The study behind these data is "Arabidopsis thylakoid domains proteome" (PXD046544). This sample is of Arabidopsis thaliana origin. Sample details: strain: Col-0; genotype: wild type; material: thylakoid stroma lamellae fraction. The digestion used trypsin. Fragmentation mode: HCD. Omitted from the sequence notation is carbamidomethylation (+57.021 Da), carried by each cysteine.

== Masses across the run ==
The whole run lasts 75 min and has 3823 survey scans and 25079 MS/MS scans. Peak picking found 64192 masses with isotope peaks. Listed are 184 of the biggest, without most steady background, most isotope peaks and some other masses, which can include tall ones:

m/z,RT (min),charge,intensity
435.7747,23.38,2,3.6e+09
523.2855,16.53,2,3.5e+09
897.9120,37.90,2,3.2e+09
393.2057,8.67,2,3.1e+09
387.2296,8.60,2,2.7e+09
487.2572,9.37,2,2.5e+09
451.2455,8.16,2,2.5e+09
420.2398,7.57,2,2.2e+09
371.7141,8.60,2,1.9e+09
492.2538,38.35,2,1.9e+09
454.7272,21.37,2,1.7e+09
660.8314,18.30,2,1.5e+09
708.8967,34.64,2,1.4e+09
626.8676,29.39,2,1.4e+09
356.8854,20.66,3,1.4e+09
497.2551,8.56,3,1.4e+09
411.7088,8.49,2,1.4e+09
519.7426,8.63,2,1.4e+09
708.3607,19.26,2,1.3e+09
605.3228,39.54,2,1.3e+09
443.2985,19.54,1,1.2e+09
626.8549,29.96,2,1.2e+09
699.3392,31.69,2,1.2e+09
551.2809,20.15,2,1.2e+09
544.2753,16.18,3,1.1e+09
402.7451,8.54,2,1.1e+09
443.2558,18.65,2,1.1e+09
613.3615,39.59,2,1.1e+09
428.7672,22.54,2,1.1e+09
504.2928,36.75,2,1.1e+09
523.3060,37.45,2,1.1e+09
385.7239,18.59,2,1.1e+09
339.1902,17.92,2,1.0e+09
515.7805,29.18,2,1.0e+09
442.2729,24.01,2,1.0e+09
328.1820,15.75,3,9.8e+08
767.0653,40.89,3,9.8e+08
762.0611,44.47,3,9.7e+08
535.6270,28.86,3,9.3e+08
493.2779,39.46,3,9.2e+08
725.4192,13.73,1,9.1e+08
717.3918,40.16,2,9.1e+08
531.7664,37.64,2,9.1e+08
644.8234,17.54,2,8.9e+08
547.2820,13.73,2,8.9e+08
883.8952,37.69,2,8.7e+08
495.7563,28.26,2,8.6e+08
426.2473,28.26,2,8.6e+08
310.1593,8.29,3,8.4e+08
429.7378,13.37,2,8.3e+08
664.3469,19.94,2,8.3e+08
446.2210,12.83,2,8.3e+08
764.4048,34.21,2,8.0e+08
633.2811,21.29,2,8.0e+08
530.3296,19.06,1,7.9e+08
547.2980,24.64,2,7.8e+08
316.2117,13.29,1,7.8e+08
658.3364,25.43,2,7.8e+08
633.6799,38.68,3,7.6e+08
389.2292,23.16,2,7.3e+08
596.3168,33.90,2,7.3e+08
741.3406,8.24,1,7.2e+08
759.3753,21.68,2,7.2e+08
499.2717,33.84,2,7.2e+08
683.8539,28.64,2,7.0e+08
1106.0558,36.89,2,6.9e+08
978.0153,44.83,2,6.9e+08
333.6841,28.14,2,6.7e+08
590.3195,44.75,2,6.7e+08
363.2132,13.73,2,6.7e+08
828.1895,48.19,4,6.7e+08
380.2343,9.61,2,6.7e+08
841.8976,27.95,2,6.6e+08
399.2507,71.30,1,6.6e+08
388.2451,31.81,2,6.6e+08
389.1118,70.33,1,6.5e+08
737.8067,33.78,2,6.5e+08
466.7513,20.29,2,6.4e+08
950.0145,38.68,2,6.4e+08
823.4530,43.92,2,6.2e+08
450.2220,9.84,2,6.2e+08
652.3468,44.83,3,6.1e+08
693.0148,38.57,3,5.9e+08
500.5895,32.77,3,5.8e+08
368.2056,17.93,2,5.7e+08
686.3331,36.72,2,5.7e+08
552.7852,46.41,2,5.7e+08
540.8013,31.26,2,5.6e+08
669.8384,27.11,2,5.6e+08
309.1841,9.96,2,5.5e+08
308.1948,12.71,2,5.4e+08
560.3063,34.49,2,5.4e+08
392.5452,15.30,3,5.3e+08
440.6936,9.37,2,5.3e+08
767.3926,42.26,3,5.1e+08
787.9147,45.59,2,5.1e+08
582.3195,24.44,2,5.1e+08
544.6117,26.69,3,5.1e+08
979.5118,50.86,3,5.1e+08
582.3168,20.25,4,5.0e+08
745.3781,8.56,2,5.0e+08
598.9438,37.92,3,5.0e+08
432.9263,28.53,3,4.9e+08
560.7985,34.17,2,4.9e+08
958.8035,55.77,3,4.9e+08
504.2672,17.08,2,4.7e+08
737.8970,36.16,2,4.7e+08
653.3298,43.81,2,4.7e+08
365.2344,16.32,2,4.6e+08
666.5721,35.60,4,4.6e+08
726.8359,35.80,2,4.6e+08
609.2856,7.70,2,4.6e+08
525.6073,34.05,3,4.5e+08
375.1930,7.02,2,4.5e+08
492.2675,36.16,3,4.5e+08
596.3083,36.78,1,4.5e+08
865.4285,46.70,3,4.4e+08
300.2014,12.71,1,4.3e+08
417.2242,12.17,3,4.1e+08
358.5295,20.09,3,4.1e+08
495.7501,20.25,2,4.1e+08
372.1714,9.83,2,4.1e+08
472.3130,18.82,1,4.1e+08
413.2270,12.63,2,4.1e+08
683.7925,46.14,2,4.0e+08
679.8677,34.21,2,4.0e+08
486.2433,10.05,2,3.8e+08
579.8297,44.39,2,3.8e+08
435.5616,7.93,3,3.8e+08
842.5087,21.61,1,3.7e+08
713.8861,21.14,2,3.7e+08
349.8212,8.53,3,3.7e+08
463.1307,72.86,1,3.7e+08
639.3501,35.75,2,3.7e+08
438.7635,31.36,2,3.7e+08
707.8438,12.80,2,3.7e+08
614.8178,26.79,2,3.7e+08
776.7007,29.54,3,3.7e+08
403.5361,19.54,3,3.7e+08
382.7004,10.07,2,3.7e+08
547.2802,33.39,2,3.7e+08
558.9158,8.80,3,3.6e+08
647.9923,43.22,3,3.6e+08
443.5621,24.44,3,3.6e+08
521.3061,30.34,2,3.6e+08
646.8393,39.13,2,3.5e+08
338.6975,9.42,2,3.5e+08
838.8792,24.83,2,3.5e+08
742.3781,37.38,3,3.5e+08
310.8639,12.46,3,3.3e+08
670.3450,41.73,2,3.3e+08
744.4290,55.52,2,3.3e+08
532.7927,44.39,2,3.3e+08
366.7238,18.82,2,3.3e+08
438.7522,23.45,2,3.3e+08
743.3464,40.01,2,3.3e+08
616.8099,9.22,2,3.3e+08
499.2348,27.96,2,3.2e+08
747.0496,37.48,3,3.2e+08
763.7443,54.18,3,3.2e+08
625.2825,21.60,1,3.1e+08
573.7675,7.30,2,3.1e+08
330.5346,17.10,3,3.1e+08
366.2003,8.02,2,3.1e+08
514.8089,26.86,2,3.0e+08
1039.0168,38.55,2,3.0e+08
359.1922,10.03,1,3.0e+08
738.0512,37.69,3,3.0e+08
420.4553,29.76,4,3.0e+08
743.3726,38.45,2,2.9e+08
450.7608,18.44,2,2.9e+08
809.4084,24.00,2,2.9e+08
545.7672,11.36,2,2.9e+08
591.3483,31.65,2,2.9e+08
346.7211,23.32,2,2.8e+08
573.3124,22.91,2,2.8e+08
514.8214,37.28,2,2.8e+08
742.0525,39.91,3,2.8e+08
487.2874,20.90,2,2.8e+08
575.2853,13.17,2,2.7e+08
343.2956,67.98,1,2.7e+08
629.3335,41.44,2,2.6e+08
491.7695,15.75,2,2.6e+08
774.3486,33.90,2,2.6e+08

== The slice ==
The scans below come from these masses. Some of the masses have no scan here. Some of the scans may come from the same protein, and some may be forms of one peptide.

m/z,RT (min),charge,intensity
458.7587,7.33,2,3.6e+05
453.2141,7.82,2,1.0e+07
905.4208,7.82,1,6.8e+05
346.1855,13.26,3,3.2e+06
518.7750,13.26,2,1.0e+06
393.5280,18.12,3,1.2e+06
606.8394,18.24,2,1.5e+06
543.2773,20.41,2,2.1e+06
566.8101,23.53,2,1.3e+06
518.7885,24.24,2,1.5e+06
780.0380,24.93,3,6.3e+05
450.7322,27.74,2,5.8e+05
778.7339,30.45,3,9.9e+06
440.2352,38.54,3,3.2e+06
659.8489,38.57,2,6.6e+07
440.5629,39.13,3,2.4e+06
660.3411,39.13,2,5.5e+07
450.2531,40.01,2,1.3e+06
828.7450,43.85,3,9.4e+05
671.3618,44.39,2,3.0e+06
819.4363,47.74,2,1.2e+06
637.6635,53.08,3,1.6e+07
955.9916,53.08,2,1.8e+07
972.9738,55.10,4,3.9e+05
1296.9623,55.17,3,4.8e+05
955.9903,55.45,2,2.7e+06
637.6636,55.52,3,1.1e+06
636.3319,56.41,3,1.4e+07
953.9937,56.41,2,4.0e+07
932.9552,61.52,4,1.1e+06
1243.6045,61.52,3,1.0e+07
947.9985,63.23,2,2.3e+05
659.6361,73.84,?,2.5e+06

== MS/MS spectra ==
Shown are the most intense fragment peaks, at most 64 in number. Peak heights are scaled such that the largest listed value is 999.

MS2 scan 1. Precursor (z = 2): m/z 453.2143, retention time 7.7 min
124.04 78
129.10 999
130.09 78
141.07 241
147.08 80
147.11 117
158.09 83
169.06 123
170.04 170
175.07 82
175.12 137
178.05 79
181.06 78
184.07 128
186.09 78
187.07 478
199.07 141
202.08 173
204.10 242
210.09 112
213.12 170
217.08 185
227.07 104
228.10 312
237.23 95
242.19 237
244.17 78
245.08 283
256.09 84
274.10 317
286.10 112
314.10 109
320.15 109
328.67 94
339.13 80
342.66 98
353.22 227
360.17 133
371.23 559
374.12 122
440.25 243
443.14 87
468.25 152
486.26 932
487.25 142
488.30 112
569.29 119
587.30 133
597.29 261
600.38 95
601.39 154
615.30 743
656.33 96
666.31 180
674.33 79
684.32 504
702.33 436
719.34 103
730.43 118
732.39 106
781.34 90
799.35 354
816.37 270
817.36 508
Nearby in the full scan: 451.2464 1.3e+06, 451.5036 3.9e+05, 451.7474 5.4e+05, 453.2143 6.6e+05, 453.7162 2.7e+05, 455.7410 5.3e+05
Fragment matches: 184.07 SN-H2O internal; 186.09 y2-H2O; 187.07 y2-NH3; 199.07 ES-H2O internal; 202.08 SN internal; 204.10 y2; 217.08 ES internal; 227.07 ED-H2O internal; 242.19 b2; 245.08 ED internal; 274.10 y3-NH3; 342.66 b6-H2O++; 353.22 b3-H2O; 371.23 b3; 374.12 EDE internal; 468.25 b4-H2O; 486.26 b4; 587.30 a5; 597.29 b5-H2O; 615.30 b5; 684.32 b6-H2O; 702.33 b6; 799.35 b7-NH3; 816.37 b7
ID: KLEDESNA (prob. 0.99)
From: Large ribosomal subunit protein uL10c (RPL10, Q9FY50)

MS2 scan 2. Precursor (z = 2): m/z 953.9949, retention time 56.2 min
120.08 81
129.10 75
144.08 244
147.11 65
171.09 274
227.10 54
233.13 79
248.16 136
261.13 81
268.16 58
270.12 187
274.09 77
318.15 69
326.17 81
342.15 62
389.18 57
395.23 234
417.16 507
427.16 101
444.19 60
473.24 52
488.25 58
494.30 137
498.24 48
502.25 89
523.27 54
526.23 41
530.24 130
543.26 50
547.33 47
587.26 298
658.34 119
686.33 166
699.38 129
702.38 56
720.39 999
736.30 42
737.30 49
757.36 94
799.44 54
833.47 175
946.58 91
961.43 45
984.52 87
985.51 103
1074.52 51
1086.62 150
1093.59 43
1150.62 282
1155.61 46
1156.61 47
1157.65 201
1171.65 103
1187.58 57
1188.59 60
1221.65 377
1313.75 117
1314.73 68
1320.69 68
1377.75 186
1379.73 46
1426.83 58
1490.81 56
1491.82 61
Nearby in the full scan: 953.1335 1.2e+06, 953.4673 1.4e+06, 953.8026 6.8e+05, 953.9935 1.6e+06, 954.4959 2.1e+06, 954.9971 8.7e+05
Fragment matches: 120.08 immonium F; 129.10 y1-H2O; 147.11 y1; 227.10 PE internal; 233.13 M[Oxidation]L-CO internal; 248.16 y2; 261.13 M[Oxidation]L internal; 318.15 GM[Oxidation]L internal; 326.17 PEV internal; 389.18 AGM[Oxidation]L internal; 395.23 y3; 417.16 b3; 473.24 PEVF internal; 494.30 y4; 530.24 b4; 587.26 b5; 658.34 a6; 686.33 b6; 702.38 y6-H2O; 720.39 y6; 757.36 b7; 833.47 y7; 946.58 y8; 961.43 b9; 1074.52 b10; 1086.62 y10-CH4SO; 1093.59 y9; 1150.62 y10; 1157.65 y11-CH4SO; 1187.58 b11; 1188.59 b11 13C; 1221.65 y11; 1313.75 y13-CH4SO; 1377.75 y13; 1426.83 y14-CH4SO; 1490.81 y14; 1491.82 y14 13C
ID: [Formyl]-WAMLGVAGM[Oxidation]LLPEVFTK (prob. 0.90)
From: Chlorophyll a-b binding protein 4, chloroplastic (LHCA4, P27521)

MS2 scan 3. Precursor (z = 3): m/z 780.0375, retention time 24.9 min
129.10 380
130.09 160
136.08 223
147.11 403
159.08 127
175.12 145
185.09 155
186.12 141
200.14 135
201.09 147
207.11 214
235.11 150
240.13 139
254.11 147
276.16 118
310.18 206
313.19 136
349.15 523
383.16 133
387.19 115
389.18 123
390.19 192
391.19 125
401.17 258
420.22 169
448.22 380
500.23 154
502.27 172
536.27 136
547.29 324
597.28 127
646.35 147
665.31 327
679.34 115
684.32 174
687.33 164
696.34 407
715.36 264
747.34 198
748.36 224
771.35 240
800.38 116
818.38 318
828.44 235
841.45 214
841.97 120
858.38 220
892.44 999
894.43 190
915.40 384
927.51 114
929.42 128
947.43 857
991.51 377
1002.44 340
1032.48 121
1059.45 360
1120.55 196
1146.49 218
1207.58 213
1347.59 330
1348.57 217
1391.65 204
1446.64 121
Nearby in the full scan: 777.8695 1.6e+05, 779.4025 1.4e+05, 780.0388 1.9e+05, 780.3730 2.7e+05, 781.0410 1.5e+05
Fragment matches: 129.10 y1-H2O; 130.09 y1-NH3; 147.11 y1; 185.09 PS internal; 200.14 b2; 201.09 EA internal; 276.16 y2; 390.19 y6++; 401.17 EPSS internal; 500.23 b5-NH3; 536.27 y4; 665.31 y5; 687.33 y12-H2O++; 696.34 y12++; 715.36 y6-CH4SO; 747.34 b7; 800.38 b8-H2O; 818.38 b8; 828.44 y7-CH4SO; 892.44 y7; 927.51 y8-CH4SO; 929.42 b9-H2O; 947.43 b9; 991.51 y8; 1120.55 y9; 1207.58 y10; 1347.59 b13; 1391.65 y12; 1446.64 b14
ID: AKETSTEAEPSSEVLNEM[Oxidation]IEK (prob. 0.99)
From: Acetyl-coenzyme A carboxylase carboxyl transferase subunit alpha, chloroplastic (CAC3, Q9LD43)

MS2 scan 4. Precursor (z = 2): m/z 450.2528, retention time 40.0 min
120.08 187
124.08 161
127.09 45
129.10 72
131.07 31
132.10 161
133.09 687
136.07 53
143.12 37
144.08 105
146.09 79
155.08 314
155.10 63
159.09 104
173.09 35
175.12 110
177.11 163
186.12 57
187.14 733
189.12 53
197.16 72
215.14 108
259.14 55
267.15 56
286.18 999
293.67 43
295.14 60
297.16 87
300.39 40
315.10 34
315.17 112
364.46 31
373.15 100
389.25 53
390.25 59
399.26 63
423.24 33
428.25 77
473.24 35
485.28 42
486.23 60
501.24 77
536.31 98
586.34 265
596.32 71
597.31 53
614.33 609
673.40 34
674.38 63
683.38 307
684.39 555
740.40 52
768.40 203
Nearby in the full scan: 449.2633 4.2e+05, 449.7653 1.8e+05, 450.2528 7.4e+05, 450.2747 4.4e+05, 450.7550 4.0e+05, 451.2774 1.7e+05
Fragment matches: 132.10 y1; 159.09 immonium W; 186.12 b2; 189.12 y2; 286.18 y3; 297.16 b3-H2O; 315.17 b3; 373.15 GEW internal; 399.26 y4; 486.23 GEWL internal; 501.24 b4; 586.34 a5; 596.32 b5-H2O; 597.31 b5-NH3; 614.33 b5; 768.40 b7
ID: KGEWLPGL (prob. 0.99)
From: Chlorophyll a-b binding protein 4, chloroplastic (LHCA4, P27521)

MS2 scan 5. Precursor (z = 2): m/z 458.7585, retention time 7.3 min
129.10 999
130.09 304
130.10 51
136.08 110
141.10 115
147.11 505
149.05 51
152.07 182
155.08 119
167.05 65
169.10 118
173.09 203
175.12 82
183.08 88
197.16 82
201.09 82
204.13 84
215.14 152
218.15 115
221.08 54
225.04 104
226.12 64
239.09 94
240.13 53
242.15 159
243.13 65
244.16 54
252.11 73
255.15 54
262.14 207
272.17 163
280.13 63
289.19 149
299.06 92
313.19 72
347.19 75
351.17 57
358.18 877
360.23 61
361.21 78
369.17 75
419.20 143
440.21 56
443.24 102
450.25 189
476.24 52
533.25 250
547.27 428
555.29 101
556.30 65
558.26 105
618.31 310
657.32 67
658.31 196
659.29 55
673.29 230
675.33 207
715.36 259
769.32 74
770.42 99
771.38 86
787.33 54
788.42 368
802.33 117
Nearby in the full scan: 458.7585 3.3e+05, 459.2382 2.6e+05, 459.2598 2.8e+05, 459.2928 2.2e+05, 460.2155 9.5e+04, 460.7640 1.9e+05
Fragment matches: 129.10 y1-H2O; 130.09 y1-NH3; 130.10 y1-H2O 13C; 147.11 y1; 262.14 y2; 361.21 y3; 450.25 parent-NH3++; 547.27 y5; 657.32 y6-H2O; 658.31 y6-NH3; 675.33 y6; 788.42 y7
ID: KLQGEVDK (prob. 0.99)
From: Acetyl-coenzyme A carboxylase carboxyl transferase subunit alpha, chloroplastic (CAC3, Q9LD43)

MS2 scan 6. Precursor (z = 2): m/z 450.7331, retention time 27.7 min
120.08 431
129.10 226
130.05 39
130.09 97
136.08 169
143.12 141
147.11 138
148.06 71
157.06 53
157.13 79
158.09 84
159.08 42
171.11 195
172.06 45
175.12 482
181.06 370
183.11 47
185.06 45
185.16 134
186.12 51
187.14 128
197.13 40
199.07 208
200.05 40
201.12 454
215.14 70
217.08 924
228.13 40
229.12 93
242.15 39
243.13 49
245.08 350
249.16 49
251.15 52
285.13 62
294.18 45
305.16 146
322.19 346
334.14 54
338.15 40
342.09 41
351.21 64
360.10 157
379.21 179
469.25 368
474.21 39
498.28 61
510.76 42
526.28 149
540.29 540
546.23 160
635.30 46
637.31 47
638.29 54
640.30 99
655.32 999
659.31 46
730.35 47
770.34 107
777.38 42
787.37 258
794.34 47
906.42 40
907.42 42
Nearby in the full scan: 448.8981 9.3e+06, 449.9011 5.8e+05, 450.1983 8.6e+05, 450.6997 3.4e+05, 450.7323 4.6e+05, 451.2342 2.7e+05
Fragment matches: 120.08 immonium F; 130.05 y1-H2O; 143.12 a2; 148.06 y1; 171.11 b2; 242.15 b3; 245.08 y2-NH3; 546.23 y4; 659.31 y5; 730.35 y6; 770.34 y7-NH3; 787.37 y7
ID: LGAIHFNE (prob. 0.98)
From: Transmembrane protein (AXX17_At3g50660, A0A178VDT3)
Probable co-eluting peptide: DEDAFFR/2 at m/z 450.20, with 175.12 y1; 322.19 y2; 360.10 b3; 469.25 y3; 540.29 y4; 655.32 y5

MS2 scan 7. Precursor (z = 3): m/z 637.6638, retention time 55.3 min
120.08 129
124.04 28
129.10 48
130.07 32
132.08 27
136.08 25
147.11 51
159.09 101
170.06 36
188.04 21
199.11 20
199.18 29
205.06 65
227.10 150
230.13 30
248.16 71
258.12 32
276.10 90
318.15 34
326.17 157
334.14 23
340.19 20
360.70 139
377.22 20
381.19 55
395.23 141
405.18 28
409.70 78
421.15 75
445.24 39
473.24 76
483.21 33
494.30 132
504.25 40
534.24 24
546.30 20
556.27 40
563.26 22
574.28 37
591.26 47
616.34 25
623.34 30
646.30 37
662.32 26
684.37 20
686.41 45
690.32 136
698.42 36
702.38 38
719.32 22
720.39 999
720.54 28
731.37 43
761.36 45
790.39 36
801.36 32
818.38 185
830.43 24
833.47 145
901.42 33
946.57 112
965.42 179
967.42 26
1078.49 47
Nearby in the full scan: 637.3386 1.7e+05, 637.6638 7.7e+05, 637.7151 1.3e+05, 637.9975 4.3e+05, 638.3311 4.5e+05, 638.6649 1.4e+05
Against scan 2, this peptide measures about 3.99 Da heavier. Shared peaks include that scan's y1, y2, y3, y4, y6, y7 and y8. Moved by the same mass: that scan's b3 to 421.15, b4 to 534.24, b5 to 591.26, b6 to 690.32, b7 to 761.36.
Fragment matches: 120.08 immonium F; 129.10 y1-H2O; 147.11 y1; 159.09 immonium W; 199.11 PE-CO internal; 205.06 GM[Oxidation] internal; 227.10 PE internal; 230.13 a2; 248.16 y2; 258.12 b2; 276.10 AGM[Oxidation] internal; 318.15 GM[Oxidation]L internal; 326.17 PEV internal; 334.14 M[Dioxidation]LG internal; 340.19 LPE internal; 360.70 y6++; 377.22 y3-H2O; 395.23 y3; 405.18 AM[Dioxidation]LG internal; 421.15 b3; 473.24 PEVF internal; 494.30 y4; 534.24 b4; 574.28 PEVFT internal; 591.26 b5; 623.34 y5; 690.32 b6; 702.38 y6-H2O; 720.39 y6; 761.36 b7; 790.39 a8; 818.38 b8; 833.47 y7; 901.42 b9-CH4SO; 946.57 y8; 965.42 b9; 1078.49 b10
ID: WAM[Dioxidation]LGVAGM[Oxidation]LLPEVFTK (prob. 0.90)
From: Chlorophyll a-b binding protein 4, chloroplastic (LHCA4, P27521)

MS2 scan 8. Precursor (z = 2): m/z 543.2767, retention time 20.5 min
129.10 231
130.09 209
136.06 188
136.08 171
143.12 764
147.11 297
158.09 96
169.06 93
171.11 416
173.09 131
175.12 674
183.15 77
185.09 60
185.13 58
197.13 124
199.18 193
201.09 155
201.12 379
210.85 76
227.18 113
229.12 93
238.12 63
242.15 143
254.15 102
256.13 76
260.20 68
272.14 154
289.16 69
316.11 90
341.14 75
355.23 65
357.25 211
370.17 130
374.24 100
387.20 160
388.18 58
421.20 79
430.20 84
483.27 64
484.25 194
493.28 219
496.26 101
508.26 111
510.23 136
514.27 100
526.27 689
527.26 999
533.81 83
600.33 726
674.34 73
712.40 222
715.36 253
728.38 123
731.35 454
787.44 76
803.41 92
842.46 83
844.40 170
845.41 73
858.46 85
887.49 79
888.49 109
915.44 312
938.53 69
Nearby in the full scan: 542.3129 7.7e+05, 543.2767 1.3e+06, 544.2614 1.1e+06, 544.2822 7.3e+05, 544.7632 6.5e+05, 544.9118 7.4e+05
Fragment matches: 129.10 y1-H2O; 130.09 y1-NH3; 143.12 a2; 147.11 y1; 171.11 b2; 242.15 b3; 260.20 y2; 316.11 AED internal; 341.14 PEN internal; 374.24 y3; 600.33 y5; 715.36 y6; 844.40 y7; 915.44 y8
ID: GLAEDPENLK (prob. 0.99)
From: Chlorophyll a-b binding protein 4, chloroplastic (LHCA4, P27521)

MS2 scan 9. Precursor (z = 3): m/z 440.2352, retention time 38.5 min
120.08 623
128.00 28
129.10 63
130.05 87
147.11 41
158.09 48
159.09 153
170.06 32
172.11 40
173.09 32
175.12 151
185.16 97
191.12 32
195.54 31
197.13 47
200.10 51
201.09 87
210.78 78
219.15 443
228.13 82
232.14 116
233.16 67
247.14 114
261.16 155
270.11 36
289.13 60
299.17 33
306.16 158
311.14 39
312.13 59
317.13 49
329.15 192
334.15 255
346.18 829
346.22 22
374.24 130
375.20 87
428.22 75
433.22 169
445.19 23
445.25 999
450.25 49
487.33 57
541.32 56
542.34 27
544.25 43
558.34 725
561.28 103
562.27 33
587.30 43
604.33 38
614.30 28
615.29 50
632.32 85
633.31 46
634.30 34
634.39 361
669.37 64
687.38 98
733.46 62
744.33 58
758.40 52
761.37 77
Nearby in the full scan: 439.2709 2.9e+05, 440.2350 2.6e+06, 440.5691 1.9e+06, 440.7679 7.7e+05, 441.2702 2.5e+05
Fragment matches: 120.08 immonium F; 158.09 y1-NH3; 159.09 immonium W; 172.11 QA-CO internal; 173.09 AE-CO internal; 175.12 y1; 200.10 QA internal; 201.09 AE internal; 219.15 FV-CO internal; 228.13 VQ internal; 232.14 y2; 247.14 FV internal; 299.17 VQA internal; 306.16 a2; 329.15 y3-NH3; 334.15 b2; 346.18 y3; 375.20 FVQ internal; 428.22 y4-NH3; 433.22 b3; 445.25 y4; 544.25 b4-NH3; 558.34 y5; 561.28 b4; 615.29 b5-NH3; 632.32 b5; 669.37 y6-H2O; 687.38 y6; 744.33 b6-NH3; 758.40 y7; 761.37 b6
ID: WFVQAELVNGR (prob. 0.99)
From: Chlorophyll a-b binding protein 4, chloroplastic (LHCA4, P27521)

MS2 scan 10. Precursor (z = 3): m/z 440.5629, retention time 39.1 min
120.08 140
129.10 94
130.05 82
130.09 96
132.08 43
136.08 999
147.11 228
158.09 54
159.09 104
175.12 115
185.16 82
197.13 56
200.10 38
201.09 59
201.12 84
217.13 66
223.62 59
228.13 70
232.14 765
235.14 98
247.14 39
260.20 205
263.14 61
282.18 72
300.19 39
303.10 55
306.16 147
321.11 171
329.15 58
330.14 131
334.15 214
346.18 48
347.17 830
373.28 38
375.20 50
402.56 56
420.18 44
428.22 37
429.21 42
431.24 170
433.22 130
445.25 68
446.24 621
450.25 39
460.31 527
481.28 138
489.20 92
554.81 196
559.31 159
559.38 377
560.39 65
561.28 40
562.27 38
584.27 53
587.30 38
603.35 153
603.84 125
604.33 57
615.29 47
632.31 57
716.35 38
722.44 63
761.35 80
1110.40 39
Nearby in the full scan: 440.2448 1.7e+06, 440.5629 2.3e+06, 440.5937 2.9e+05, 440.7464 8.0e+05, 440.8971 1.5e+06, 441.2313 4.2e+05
Against scan 9, the neutral mass is about 0.98 Da heavier. The peaks in common include that scan's b2, b3, b4, b5, b6, y1 and y2. Shifted by that mass: scan 9's y3 to 347.17, y4 to 446.24.
Fragment matches: 120.08 immonium F; 158.09 y1-NH3; 159.09 immonium W; 175.12 y1; 223.62 y4++; 232.14 y2; 306.16 a2; 329.15 y3-H2O; 330.14 y3-NH3; 334.15 b2; 347.17 y3; 375.20 FVQ internal; 429.21 y4-NH3; 433.22 b3; 446.24 y4; 561.28 b4; 615.29 b5-NH3; 632.31 b5; 761.35 b6
ID: WFVQAELVN[Deamidated]GR (prob. 0.99)
From: Chlorophyll a-b binding protein 4, chloroplastic (LHCA4, P27521)

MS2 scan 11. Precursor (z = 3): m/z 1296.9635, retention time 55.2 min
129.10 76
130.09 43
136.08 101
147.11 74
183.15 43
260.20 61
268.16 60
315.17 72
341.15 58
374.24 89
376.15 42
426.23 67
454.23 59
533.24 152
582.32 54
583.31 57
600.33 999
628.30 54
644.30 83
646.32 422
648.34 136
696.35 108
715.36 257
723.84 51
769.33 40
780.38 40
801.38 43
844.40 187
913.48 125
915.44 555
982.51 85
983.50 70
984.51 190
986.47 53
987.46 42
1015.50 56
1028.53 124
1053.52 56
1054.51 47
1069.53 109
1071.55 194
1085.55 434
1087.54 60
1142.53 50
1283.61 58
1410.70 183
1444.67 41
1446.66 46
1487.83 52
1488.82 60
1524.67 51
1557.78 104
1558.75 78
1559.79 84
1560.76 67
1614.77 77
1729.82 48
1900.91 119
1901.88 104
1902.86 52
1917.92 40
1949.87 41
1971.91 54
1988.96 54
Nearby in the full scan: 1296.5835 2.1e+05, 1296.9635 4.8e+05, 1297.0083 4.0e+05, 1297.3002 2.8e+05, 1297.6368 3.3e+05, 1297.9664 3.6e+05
Compared with scan 8, this peptide measures about 2803.33 Da heavier. The peaks in common include that scan's y1, y2, y3, y5, y6, y7 and y8.
Fragment matches: 129.10 y1-H2O; 130.09 y1-NH3; 136.08 immonium Y; 147.11 y1; 260.20 y2; 268.16 LPG internal; 315.17 b3; 341.15 PEN internal; 374.24 y3; 376.15 PDY internal; 426.23 PGLAS internal; 454.23 PENL internal; 533.24 b4; 582.32 y5-H2O; 583.31 y5-NH3; 600.33 y5; 628.30 b5-H2O; 646.32 b5; 648.34 y12++; 715.36 y6; 723.84 b13++; 780.38 b14++; 844.40 y7; 913.48 b8; 915.44 y8; 984.51 b9; 986.47 y19++; 1028.53 y9; 1053.52 b10-H2O; 1054.51 b10-NH3; 1071.55 b10; 1085.55 y10; 1283.61 b12; 1410.70 y13; 1444.67 y28-NH3++; 1557.78 y14; 1559.79 b14; 1900.91 y18; 1971.91 y19
ID: KGEW[Dioxidation]LPGLASPDYLTGSLAGDNGFDPLGLAEDPENLK (prob. 0.90)
From: Chlorophyll a-b binding protein 4, chloroplastic (LHCA4, P27521)

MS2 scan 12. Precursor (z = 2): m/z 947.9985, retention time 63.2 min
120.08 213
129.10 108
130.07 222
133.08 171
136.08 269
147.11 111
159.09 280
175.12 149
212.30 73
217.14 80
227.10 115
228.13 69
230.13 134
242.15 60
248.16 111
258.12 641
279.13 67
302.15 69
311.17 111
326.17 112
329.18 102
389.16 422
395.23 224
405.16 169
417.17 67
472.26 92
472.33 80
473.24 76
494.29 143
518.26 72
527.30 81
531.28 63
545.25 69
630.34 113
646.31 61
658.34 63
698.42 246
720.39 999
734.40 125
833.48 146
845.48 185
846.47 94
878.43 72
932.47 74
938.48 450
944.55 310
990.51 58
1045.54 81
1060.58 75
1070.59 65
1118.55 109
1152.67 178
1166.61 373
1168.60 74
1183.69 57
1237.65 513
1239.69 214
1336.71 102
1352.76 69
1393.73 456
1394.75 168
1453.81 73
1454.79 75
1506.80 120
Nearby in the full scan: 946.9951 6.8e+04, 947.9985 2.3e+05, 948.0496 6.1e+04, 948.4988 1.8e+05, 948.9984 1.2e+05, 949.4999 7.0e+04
Compared with scan 7, the neutral mass is about 15.99 Da lighter. The peaks in common include scan 7's b2, y1, y2, y3, y4, y6 and y7.
Fragment matches: 120.08 immonium F; 129.10 y1-H2O; 147.11 y1; 159.09 immonium W; 227.10 PE internal; 228.13 GVA internal; 230.13 a2; 248.16 y2; 258.12 b2; 302.15 MLG internal; 326.17 PEV internal; 389.16 b3; 395.23 y3; 473.24 PEVF internal; 494.29 y4; 658.34 b6; 720.39 y6; 833.48 y7; 1166.61 y10; 1237.65 y11; 1336.71 y12; 1393.73 y13
ID: WAMLGVAGM[Dioxidation]LLPEVFTK (prob. 0.85)
From: Chlorophyll a-b binding protein 4, chloroplastic (LHCA4, P27521)

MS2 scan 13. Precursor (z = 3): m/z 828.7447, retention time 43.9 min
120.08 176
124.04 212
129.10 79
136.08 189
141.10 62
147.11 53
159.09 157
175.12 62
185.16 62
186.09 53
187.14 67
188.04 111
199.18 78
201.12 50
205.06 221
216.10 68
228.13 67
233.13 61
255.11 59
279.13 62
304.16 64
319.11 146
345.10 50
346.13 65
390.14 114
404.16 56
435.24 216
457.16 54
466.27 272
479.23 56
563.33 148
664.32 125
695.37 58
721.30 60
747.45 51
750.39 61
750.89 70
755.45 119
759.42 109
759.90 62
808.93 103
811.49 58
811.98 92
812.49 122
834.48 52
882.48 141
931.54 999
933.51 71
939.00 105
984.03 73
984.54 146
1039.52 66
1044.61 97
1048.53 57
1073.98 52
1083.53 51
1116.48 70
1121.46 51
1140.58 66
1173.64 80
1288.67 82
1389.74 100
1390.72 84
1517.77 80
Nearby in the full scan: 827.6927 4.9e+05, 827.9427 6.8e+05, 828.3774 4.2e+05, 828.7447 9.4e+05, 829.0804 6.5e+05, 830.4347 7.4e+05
Fragment matches: 120.08 immonium F; 136.08 immonium Y; 159.09 immonium W; 175.12 y1; 186.09 NA internal; 205.06 b2; 228.13 VQ internal; 255.11 b3-CH4SO; 319.11 b3; 346.13 TDE internal; 390.14 b4; 404.16 NAW[Dioxidation] internal; 435.24 y3; 466.27 y8++; 479.23 W[Dioxidation]LF internal; 563.33 y4; 695.37 y12++; 721.30 b6; 747.45 y6; 750.39 y13-H2O++; 750.89 y13-NH3++; 759.42 y13++; 808.93 y14++; 834.48 y7; 882.48 y15++; 931.54 y8; 939.00 y16++; 1039.52 y17-NH3++; 1044.61 y9; 1140.58 y19++; 1173.64 y10; 1288.67 y11; 1389.74 y12; 1517.77 y13
ID: GM[Oxidation]NAW[Dioxidation]LFVQTDEIPSAIKPYR (prob. 0.90)
From: Large ribosomal subunit protein uL10c (RPL10, Q9FY50)

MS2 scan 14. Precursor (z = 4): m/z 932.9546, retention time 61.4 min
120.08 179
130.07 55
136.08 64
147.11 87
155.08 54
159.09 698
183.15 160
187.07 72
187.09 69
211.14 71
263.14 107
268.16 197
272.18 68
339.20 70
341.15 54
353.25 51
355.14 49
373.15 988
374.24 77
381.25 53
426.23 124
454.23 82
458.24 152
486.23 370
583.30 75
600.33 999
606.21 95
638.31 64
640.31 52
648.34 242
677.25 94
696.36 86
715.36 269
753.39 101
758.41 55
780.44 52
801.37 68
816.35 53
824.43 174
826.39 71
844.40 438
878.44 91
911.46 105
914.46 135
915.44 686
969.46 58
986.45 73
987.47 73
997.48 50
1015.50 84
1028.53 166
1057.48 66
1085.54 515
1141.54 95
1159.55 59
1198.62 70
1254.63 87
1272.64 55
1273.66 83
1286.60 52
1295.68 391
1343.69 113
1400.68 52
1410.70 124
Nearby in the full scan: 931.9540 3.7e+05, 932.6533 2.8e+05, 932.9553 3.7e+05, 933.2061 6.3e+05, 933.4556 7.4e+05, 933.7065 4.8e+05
Compared with scan 8, this peptide measures about 2643.25 Da heavier. Recurring here: that scan's y1, y3, y5, y6, y7 and y8.
Fragment matches: 120.08 immonium F; 136.08 immonium Y; 147.11 y1; 155.08 PG internal; 159.09 immonium W; 183.15 LP-CO internal; 187.07 b2; 211.14 LP internal; 268.16 LPG internal; 339.20 PGLA internal; 341.15 PEN internal; 355.14 b3-H2O; 373.15 b3; 374.24 y3; 381.25 LPGL internal; 426.23 PGLAS internal; 454.23 PENL internal; 458.24 a4; 486.23 b4; 583.30 y5-NH3; 600.33 y5; 640.31 b6; 648.34 y12++; 715.36 y6; 753.39 b7; 824.43 b8; 826.39 y7-H2O; 844.40 y7; 911.46 b9; 915.44 y8; 986.45 y19++; 1028.53 y9; 1085.54 y10; 1198.62 y11; 1286.60 b12; 1295.68 y12; 1400.68 y27-H2O++; 1410.70 y13
ID: GEWLPGLASPDYLTGSLAGDNGFDPLGLAEDPENLK (prob. 0.99)
From: Chlorophyll a-b binding protein 4, chloroplastic (LHCA4, P27521)

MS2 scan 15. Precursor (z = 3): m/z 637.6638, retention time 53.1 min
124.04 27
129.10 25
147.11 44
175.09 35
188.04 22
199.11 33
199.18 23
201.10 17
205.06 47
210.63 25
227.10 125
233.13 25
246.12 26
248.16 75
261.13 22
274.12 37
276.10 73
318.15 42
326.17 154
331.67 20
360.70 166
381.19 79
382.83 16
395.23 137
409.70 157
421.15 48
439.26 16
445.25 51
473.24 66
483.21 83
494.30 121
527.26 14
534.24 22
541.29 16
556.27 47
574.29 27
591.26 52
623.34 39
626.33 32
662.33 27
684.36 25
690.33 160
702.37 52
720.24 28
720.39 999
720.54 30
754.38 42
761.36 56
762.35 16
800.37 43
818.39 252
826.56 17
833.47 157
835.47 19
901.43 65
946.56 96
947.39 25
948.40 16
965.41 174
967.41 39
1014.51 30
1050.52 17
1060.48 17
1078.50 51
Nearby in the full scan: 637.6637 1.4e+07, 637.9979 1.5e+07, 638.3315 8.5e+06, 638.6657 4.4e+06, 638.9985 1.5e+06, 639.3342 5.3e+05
Same precursor as scan 7, but 2 min earlier. Recurring here: that scan's y2, y3, y4, y5, y6, y6++, y7 and y8.
Fragment matches: 129.10 y1-H2O; 147.11 y1; 199.11 PE-CO internal; 205.06 GM[Oxidation] internal; 227.10 PE internal; 233.13 M[Oxidation]L-CO internal; 248.16 y2; 261.13 M[Oxidation]L internal; 276.10 AGM[Oxidation] internal; 318.15 GM[Oxidation]L internal; 326.17 PEV internal; 360.70 y6++; 395.23 y3; 421.15 b3; 439.26 LPEV internal; 473.24 PEVF internal; 494.30 y4; 534.24 b4; 574.29 PEVFT internal; 591.26 b5; 623.34 y5; 662.33 a6; 690.33 b6; 702.37 y6-H2O; 720.39 y6; 761.36 b7; 800.37 b8-H2O; 818.39 b8; 833.47 y7; 946.56 y8; 965.41 b9; 1014.51 b10-CH4SO; 1060.48 b10-H2O; 1078.50 b10
ID: WAM[Dioxidation]LGVAGM[Oxidation]LLPEVFTK (prob. 0.50) / W[Dioxidation]AMLGVAGM[Oxidation]LLPEVFTK (prob. 0.40)
Positional isomers that this scan does not fully resolve.
From: Chlorophyll a-b binding protein 4, chloroplastic (LHCA4, P27521)

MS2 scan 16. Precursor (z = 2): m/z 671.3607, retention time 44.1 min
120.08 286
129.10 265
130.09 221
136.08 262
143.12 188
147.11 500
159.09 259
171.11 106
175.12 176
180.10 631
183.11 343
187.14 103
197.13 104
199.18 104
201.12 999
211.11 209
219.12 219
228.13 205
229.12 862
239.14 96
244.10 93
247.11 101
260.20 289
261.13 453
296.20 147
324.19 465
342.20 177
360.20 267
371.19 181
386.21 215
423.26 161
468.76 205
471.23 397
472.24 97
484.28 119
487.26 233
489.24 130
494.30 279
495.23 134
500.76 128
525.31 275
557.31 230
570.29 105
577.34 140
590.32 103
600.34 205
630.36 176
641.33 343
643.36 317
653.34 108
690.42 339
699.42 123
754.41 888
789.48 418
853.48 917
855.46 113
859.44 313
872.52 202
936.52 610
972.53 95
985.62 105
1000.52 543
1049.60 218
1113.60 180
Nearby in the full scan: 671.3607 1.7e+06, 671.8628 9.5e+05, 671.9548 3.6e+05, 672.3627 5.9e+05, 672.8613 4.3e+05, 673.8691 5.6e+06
Fragment matches: 129.10 y1-H2O; 130.09 y1-NH3; 136.08 immonium Y; 147.11 y1; 201.12 a2; 211.11 b2-H2O; 219.12 M[Oxidation]V-CO internal; 229.12 b2; 247.11 M[Oxidation]V internal; 260.20 y2; 261.13 IM[Oxidation] internal; 324.19 b3-H2O; 342.20 b3; 360.20 VIM[Oxidation] internal; 423.26 y3; 468.76 y8-CH4SO++; 471.23 b4-H2O; 489.24 b4; 494.30 y4; 495.23 LM[Oxidation]AY internal; 500.76 y8++; 525.31 y9-CH4SO++; 557.31 y9++; 570.29 b5-H2O; 577.34 y5-CH4SO; 641.33 y5; 690.42 y6-CH4SO; 754.41 y6; 789.48 y7-CH4SO; 853.48 y7; 855.46 b8-CH4SO; 936.52 y8-CH4SO; 1000.52 y8; 1049.60 y9-CH4SO; 1113.60 y9
ID: EVIM[Oxidation]VLM[Oxidation]AYIK (prob. 0.99)
From: Large ribosomal subunit protein uL10c (RPL10, Q9FY50)

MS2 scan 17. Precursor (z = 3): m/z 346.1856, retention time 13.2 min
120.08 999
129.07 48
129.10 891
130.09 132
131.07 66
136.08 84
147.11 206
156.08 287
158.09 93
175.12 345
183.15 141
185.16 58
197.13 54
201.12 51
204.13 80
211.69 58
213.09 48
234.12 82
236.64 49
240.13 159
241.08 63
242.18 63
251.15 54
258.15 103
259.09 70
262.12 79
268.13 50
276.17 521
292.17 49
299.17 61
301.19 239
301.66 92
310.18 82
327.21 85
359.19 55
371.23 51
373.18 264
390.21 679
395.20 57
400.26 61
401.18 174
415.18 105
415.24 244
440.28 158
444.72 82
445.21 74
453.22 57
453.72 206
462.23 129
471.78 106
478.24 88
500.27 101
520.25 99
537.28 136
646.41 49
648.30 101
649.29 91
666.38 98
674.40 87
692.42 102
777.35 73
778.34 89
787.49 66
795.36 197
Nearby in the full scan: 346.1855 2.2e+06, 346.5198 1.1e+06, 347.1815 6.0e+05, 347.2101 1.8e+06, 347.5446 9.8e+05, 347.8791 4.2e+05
Fragment matches: 120.08 immonium F; 158.09 y1-NH3; 175.12 y1; 234.12 FN-CO internal; 240.13 KE-H2O internal; 241.08 EE-H2O internal; 242.18 b2; 258.15 KE internal; 259.09 EE internal; 262.12 FN internal; 276.17 y2; 371.23 b3; 373.18 y3-NH3; 390.21 y3; 453.22 y7-H2O++; 453.72 y7-NH3++; 462.23 y7++; 500.27 b4; 520.25 y4-NH3; 537.28 y4; 648.30 y5-H2O; 649.29 y5-NH3; 777.35 y6-H2O; 778.34 y6-NH3; 795.36 y6
ID: LKEEFNTR (prob. 0.99)
From: Acetyl-coenzyme A carboxylase carboxyl transferase subunit alpha, chloroplastic (CAC3, Q9LD43)

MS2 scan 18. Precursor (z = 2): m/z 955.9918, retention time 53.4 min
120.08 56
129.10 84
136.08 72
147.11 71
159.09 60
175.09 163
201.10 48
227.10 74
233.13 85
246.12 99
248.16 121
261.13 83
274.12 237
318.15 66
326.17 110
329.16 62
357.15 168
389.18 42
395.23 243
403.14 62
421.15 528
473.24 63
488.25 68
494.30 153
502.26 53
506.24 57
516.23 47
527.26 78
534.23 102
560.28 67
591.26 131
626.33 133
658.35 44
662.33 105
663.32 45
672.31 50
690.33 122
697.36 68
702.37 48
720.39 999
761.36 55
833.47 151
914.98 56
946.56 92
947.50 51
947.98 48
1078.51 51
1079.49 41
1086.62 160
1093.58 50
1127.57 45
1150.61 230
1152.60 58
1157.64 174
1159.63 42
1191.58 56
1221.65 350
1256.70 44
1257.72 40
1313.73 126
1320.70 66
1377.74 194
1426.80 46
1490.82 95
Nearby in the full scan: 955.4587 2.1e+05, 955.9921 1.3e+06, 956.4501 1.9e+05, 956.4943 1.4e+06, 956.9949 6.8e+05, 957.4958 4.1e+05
Same neutral mass as scan 7, in a different charge state, but 2 min earlier. The peaks in common include scan 7's b10, y1, y2, y3, y4, y6, y7 and y8.
Fragment matches: 120.08 immonium F; 129.10 y1-H2O; 147.11 y1; 159.09 immonium W; 227.10 PE internal; 233.13 M[Oxidation]L-CO internal; 248.16 y2; 261.13 M[Oxidation]L internal; 318.15 GM[Oxidation]L internal; 326.17 PEV internal; 389.18 AGM[Oxidation]L internal; 395.23 y3; 403.14 b3-H2O; 421.15 b3; 473.24 PEVF internal; 494.30 y4; 506.24 a4; 516.23 b4-H2O; 534.23 b4; 591.26 b5; 662.33 a6; 672.31 b6-H2O; 690.33 b6; 702.37 y6-H2O; 720.39 y6; 761.36 b7; 833.47 y7; 946.56 y8; 1078.51 b10; 1086.62 y10-CH4SO; 1093.58 y9; 1150.61 y10; 1157.64 y11-CH4SO; 1191.58 b11; 1221.65 y11; 1313.73 y13-CH4SO; 1320.70 y12; 1377.74 y13; 1490.82 y14
ID: WAM[Dioxidation]LGVAGM[Oxidation]LLPEVFTK (prob. 0.55) / W[Dioxidation]AMLGVAGM[Oxidation]LLPEVFTK (prob. 0.35)
Positional isomers that this scan does not fully resolve.
From: Chlorophyll a-b binding protein 4, chloroplastic (LHCA4, P27521)

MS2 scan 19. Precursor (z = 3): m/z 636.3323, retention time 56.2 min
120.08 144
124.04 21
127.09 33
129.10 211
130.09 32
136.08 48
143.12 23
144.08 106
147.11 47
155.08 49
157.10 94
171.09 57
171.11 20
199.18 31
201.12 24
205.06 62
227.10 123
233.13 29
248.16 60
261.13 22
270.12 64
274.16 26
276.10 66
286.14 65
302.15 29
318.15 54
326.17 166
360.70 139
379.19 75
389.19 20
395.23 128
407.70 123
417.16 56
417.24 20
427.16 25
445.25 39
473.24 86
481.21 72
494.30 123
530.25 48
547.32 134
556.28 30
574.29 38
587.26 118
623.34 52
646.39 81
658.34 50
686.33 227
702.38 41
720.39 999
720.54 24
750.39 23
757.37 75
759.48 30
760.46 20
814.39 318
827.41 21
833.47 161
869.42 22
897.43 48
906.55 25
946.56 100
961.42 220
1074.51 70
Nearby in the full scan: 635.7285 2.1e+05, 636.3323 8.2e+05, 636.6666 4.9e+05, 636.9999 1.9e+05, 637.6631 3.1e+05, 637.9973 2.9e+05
The same neutral mass as scan 2, at another charge and at about the same time. Shared peaks include scan 2's b10, y1, y2, y3, y4, y6, y7 and y8.
Fragment matches: 120.08 immonium F; 129.10 y1-H2O; 130.09 y1-NH3; 143.12 LG-CO internal; 147.11 y1; 157.10 GV internal; 171.11 LG internal; 205.06 GM[Oxidation] internal; 227.10 PE internal; 233.13 M[Oxidation]L-CO internal; 248.16 y2; 261.13 M[Oxidation]L internal; 276.10 AGM[Oxidation] internal; 302.15 MLG internal; 318.15 GM[Oxidation]L internal; 326.17 PEV internal; 360.70 y6++; 389.19 AGM[Oxidation]L internal; 395.23 y3; 417.16 b3; 417.24 y7++; 473.24 PEVF internal; 494.30 y4; 530.25 b4; 574.29 PEVFT internal; 587.26 b5; 623.34 y5; 658.34 a6; 686.33 b6; 702.38 y6-H2O; 720.39 y6; 757.37 b7; 814.39 b8; 833.47 y7; 897.43 b9-CH4SO; 946.56 y8; 961.42 b9; 1074.51 b10
ID: [Formyl]-WAMLGVAGM[Oxidation]LLPEVFTK (prob. 0.90)
From: Chlorophyll a-b binding protein 4, chloroplastic (LHCA4, P27521)

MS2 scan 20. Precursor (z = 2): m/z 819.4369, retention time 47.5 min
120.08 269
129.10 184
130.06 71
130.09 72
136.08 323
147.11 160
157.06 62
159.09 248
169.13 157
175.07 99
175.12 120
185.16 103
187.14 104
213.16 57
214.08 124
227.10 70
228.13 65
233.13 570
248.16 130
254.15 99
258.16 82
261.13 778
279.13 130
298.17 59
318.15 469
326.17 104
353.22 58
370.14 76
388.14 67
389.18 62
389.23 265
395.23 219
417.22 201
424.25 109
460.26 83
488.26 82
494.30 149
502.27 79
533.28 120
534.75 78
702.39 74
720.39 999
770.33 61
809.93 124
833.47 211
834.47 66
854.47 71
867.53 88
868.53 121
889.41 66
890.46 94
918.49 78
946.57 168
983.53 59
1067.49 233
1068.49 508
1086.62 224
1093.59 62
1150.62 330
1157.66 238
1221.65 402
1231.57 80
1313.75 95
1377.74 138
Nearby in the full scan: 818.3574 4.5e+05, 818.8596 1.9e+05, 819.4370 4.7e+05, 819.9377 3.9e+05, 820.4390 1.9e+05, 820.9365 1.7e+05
Compared with scan 19, this peptide measures about 269.12 Da lighter. Shared peaks include that scan's y1, y2, y3, y4, y6, y7 and y8. Moved by the same mass: scan 19's b4 to 261.13 (b2 here), b5 to 318.15 (b3 here), b6 to 417.22 (b4 here).
Fragment matches: 120.08 immonium F; 129.10 y1-H2O; 130.09 y1-NH3; 147.11 y1; 227.10 PE internal; 228.13 GVA internal; 233.13 a2; 248.16 y2; 254.15 b3-CH4SO; 261.13 b2; 318.15 b3; 326.17 PEV internal; 353.22 b4-CH4SO; 395.23 y3; 417.22 b4; 424.25 b5-CH4SO; 494.30 y4; 702.39 y6-H2O; 720.39 y6; 833.47 y7; 946.57 y8; 1086.62 y10-CH4SO; 1093.59 y9; 1150.62 y10; 1157.66 y11-CH4SO; 1221.65 y11; 1313.75 y13-CH4SO; 1377.74 y13
ID: M[Oxidation]LGVAGM[Oxidation]LLPEVFTK (prob. 0.99)
From: Chlorophyll a-b binding protein 4, chloroplastic (LHCA4, P27521)

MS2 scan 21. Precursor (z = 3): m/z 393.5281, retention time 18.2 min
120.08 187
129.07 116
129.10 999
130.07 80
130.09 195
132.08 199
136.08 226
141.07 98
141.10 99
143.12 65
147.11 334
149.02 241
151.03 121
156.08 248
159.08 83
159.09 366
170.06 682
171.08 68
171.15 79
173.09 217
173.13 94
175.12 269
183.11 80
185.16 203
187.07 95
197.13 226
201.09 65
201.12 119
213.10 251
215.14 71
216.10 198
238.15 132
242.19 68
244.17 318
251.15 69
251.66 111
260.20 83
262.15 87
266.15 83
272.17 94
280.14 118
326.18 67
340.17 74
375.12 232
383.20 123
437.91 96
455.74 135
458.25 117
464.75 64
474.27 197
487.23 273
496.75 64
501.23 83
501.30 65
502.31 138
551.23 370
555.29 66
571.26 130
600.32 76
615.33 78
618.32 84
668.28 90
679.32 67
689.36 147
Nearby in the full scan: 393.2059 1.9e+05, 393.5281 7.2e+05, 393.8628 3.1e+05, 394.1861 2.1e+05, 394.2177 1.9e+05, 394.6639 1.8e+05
Fragment matches: 129.10 y1-H2O; 130.09 y1-NH3; 147.11 y1; 159.09 immonium W; 340.17 y5++; 464.75 y8-CH4SO++; 487.23 y4-CH4SO; 496.75 y8++; 551.23 y4; 615.33 y5-CH4SO; 679.32 y5
ID: WEALKPCM[Oxidation]K (prob. 0.90)
From: Large ribosomal subunit protein uL10c (RPL10, Q9FY50)

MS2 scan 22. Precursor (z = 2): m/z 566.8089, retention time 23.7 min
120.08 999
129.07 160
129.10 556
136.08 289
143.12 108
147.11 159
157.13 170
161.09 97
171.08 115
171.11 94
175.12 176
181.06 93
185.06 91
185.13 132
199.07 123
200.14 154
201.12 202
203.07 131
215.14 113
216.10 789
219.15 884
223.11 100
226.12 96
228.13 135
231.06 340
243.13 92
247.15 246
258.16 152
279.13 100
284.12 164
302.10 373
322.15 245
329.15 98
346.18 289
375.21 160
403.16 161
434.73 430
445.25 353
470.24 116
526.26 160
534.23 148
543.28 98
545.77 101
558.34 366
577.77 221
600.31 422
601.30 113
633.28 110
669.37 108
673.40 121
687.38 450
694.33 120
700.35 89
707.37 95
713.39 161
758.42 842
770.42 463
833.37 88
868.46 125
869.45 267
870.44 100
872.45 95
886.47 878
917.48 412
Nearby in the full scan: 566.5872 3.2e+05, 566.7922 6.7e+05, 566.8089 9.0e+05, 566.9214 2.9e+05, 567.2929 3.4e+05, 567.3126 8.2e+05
Against scan 9, the neutral mass is about 186.08 Da lighter. Recurring here: scan 9's y1, y3, y4, y5, y6 and y7. Moved by the same mass: that scan's b3 to 247.15 (b2 here).
Fragment matches: 120.08 immonium F; 175.12 y1; 200.14 VQ-CO internal; 215.14 EL-CO internal; 219.15 a2; 228.13 VQ internal; 243.13 EL internal; 247.15 b2; 329.15 y3-NH3; 346.18 y3; 375.21 b3; 434.73 y8-H2O++; 445.25 y4; 558.34 y5; 669.37 y6-H2O; 687.38 y6; 758.42 y7; 770.42 b7-NH3; 868.46 y8-H2O; 869.45 y8-NH3; 886.47 y8
ID: FVQAELVNGR (prob. 0.99)
From: Chlorophyll a-b binding protein 4, chloroplastic (LHCA4, P27521)

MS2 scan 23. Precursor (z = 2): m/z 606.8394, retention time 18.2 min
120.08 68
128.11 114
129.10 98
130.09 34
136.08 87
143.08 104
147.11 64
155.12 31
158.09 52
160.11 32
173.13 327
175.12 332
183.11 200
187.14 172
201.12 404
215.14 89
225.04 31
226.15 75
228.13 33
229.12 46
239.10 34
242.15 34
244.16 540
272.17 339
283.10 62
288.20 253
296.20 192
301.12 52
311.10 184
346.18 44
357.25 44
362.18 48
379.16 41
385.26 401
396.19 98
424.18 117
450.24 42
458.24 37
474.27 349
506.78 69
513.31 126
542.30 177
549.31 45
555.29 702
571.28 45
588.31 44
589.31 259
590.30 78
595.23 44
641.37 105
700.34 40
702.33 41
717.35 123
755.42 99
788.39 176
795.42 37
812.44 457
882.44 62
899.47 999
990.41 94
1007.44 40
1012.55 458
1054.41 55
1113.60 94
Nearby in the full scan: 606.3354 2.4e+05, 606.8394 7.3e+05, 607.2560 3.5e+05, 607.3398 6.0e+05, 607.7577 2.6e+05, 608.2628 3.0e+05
Fragment matches: 158.09 y1-NH3; 173.13 a2; 175.12 y1; 183.11 b2-H2O; 187.14 TL-CO internal; 201.12 b2; 215.14 TL internal; 288.20 y2; 296.20 b3-H2O; 385.26 y3; 450.24 y8++; 506.78 y9++; 513.31 y4; 641.37 y5; 755.42 y6; 795.42 y7-NH3; 812.44 y7; 882.44 y8-NH3; 899.47 y8; 1012.55 y9; 1113.60 y10
ID: VTLSGNQQPIR (prob. 0.99)
From: Nucleoid-associated protein At4g30620, chloroplastic (At4g30620, Q9M098) (or a close relative)

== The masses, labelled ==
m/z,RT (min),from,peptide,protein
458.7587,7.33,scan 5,KLQGEVDK,CAC3
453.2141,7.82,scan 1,KLEDESNA,RPL10
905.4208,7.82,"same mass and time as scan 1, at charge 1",KLEDESNA,RPL10
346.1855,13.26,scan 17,LKEEFNTR,CAC3
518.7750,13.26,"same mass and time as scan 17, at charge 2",LKEEFNTR,CAC3
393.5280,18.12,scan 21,WEALKPCM[Oxidation]K,RPL10
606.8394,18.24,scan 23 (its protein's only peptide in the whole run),VTLSGNQQPIR,At4g30620 (or a close relative) (rests on one peptide)
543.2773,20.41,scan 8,GLAEDPENLK,LHCA4
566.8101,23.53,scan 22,FVQAELVNGR,LHCA4
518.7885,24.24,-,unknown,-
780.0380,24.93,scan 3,AKETSTEAEPSSEVLNEM[Oxidation]IEK,CAC3
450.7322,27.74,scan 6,LGAIHFNE,Transmembrane protein (A0A178VDT3)
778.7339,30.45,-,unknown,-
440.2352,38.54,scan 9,WFVQAELVNGR,LHCA4
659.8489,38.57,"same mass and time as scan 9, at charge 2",WFVQAELVNGR,LHCA4
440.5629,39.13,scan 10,WFVQAELVN[Deamidated]GR,LHCA4
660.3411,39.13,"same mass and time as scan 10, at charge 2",WFVQAELVN[Deamidated]GR,LHCA4
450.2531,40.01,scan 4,KGEWLPGL,LHCA4
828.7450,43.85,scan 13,GM[Oxidation]NAW[Dioxidation]LFVQTDEIPSAIKPYR,RPL10
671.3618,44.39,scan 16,EVIM[Oxidation]VLM[Oxidation]AYIK,RPL10
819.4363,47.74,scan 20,M[Oxidation]LGVAGM[Oxidation]LLPEVFTK,LHCA4
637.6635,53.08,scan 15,WAM[Dioxidation]LGVAGM[Oxidation]LLPEVFTK (site uncertain),LHCA4
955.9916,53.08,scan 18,WAM[Dioxidation]LGVAGM[Oxidation]LLPEVFTK (site uncertain),LHCA4
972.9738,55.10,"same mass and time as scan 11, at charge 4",KGEW[Dioxidation]LPGLASPDYLTGSLAGDNGFDPLGLAEDPENLK,LHCA4
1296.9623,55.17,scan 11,KGEW[Dioxidation]LPGLASPDYLTGSLAGDNGFDPLGLAEDPENLK,LHCA4
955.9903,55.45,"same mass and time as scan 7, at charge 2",WAM[Dioxidation]LGVAGM[Oxidation]LLPEVFTK,LHCA4
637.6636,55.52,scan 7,WAM[Dioxidation]LGVAGM[Oxidation]LLPEVFTK,LHCA4
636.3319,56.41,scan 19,[Formyl]-WAMLGVAGM[Oxidation]LLPEVFTK,LHCA4
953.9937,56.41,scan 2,[Formyl]-WAMLGVAGM[Oxidation]LLPEVFTK,LHCA4
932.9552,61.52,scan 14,GEWLPGLASPDYLTGSLAGDNGFDPLGLAEDPENLK,LHCA4
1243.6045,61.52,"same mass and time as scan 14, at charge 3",GEWLPGLASPDYLTGSLAGDNGFDPLGLAEDPENLK,LHCA4
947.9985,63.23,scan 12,WAMLGVAGM[Dioxidation]LLPEVFTK,LHCA4
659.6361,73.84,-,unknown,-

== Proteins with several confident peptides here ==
- Scans 1, 13, 16 and 21: 4 peptides of Large ribosomal subunit protein uL10c (RPL10, Q9FY50). These scans cover residues 108-137 and 202-220 of its 220 residues.
- Scans 2, 4, 7, 8, 9, 10, 11, 12, 14, 15, 18, 19, 20 and 22: 8 peptides of Chlorophyll a-b binding protein 4, chloroplastic (LHCA4, P27521). These scans cover residues 54-118 of its 251 residues.
- Scans 3, 5 and 17: 3 peptides of Acetyl-coenzyme A carboxylase carboxyl transferase subunit alpha, chloroplastic (CAC3, Q9LD43). These scans cover residues 434-441, 449-469 and 519-526 of its 769 residues.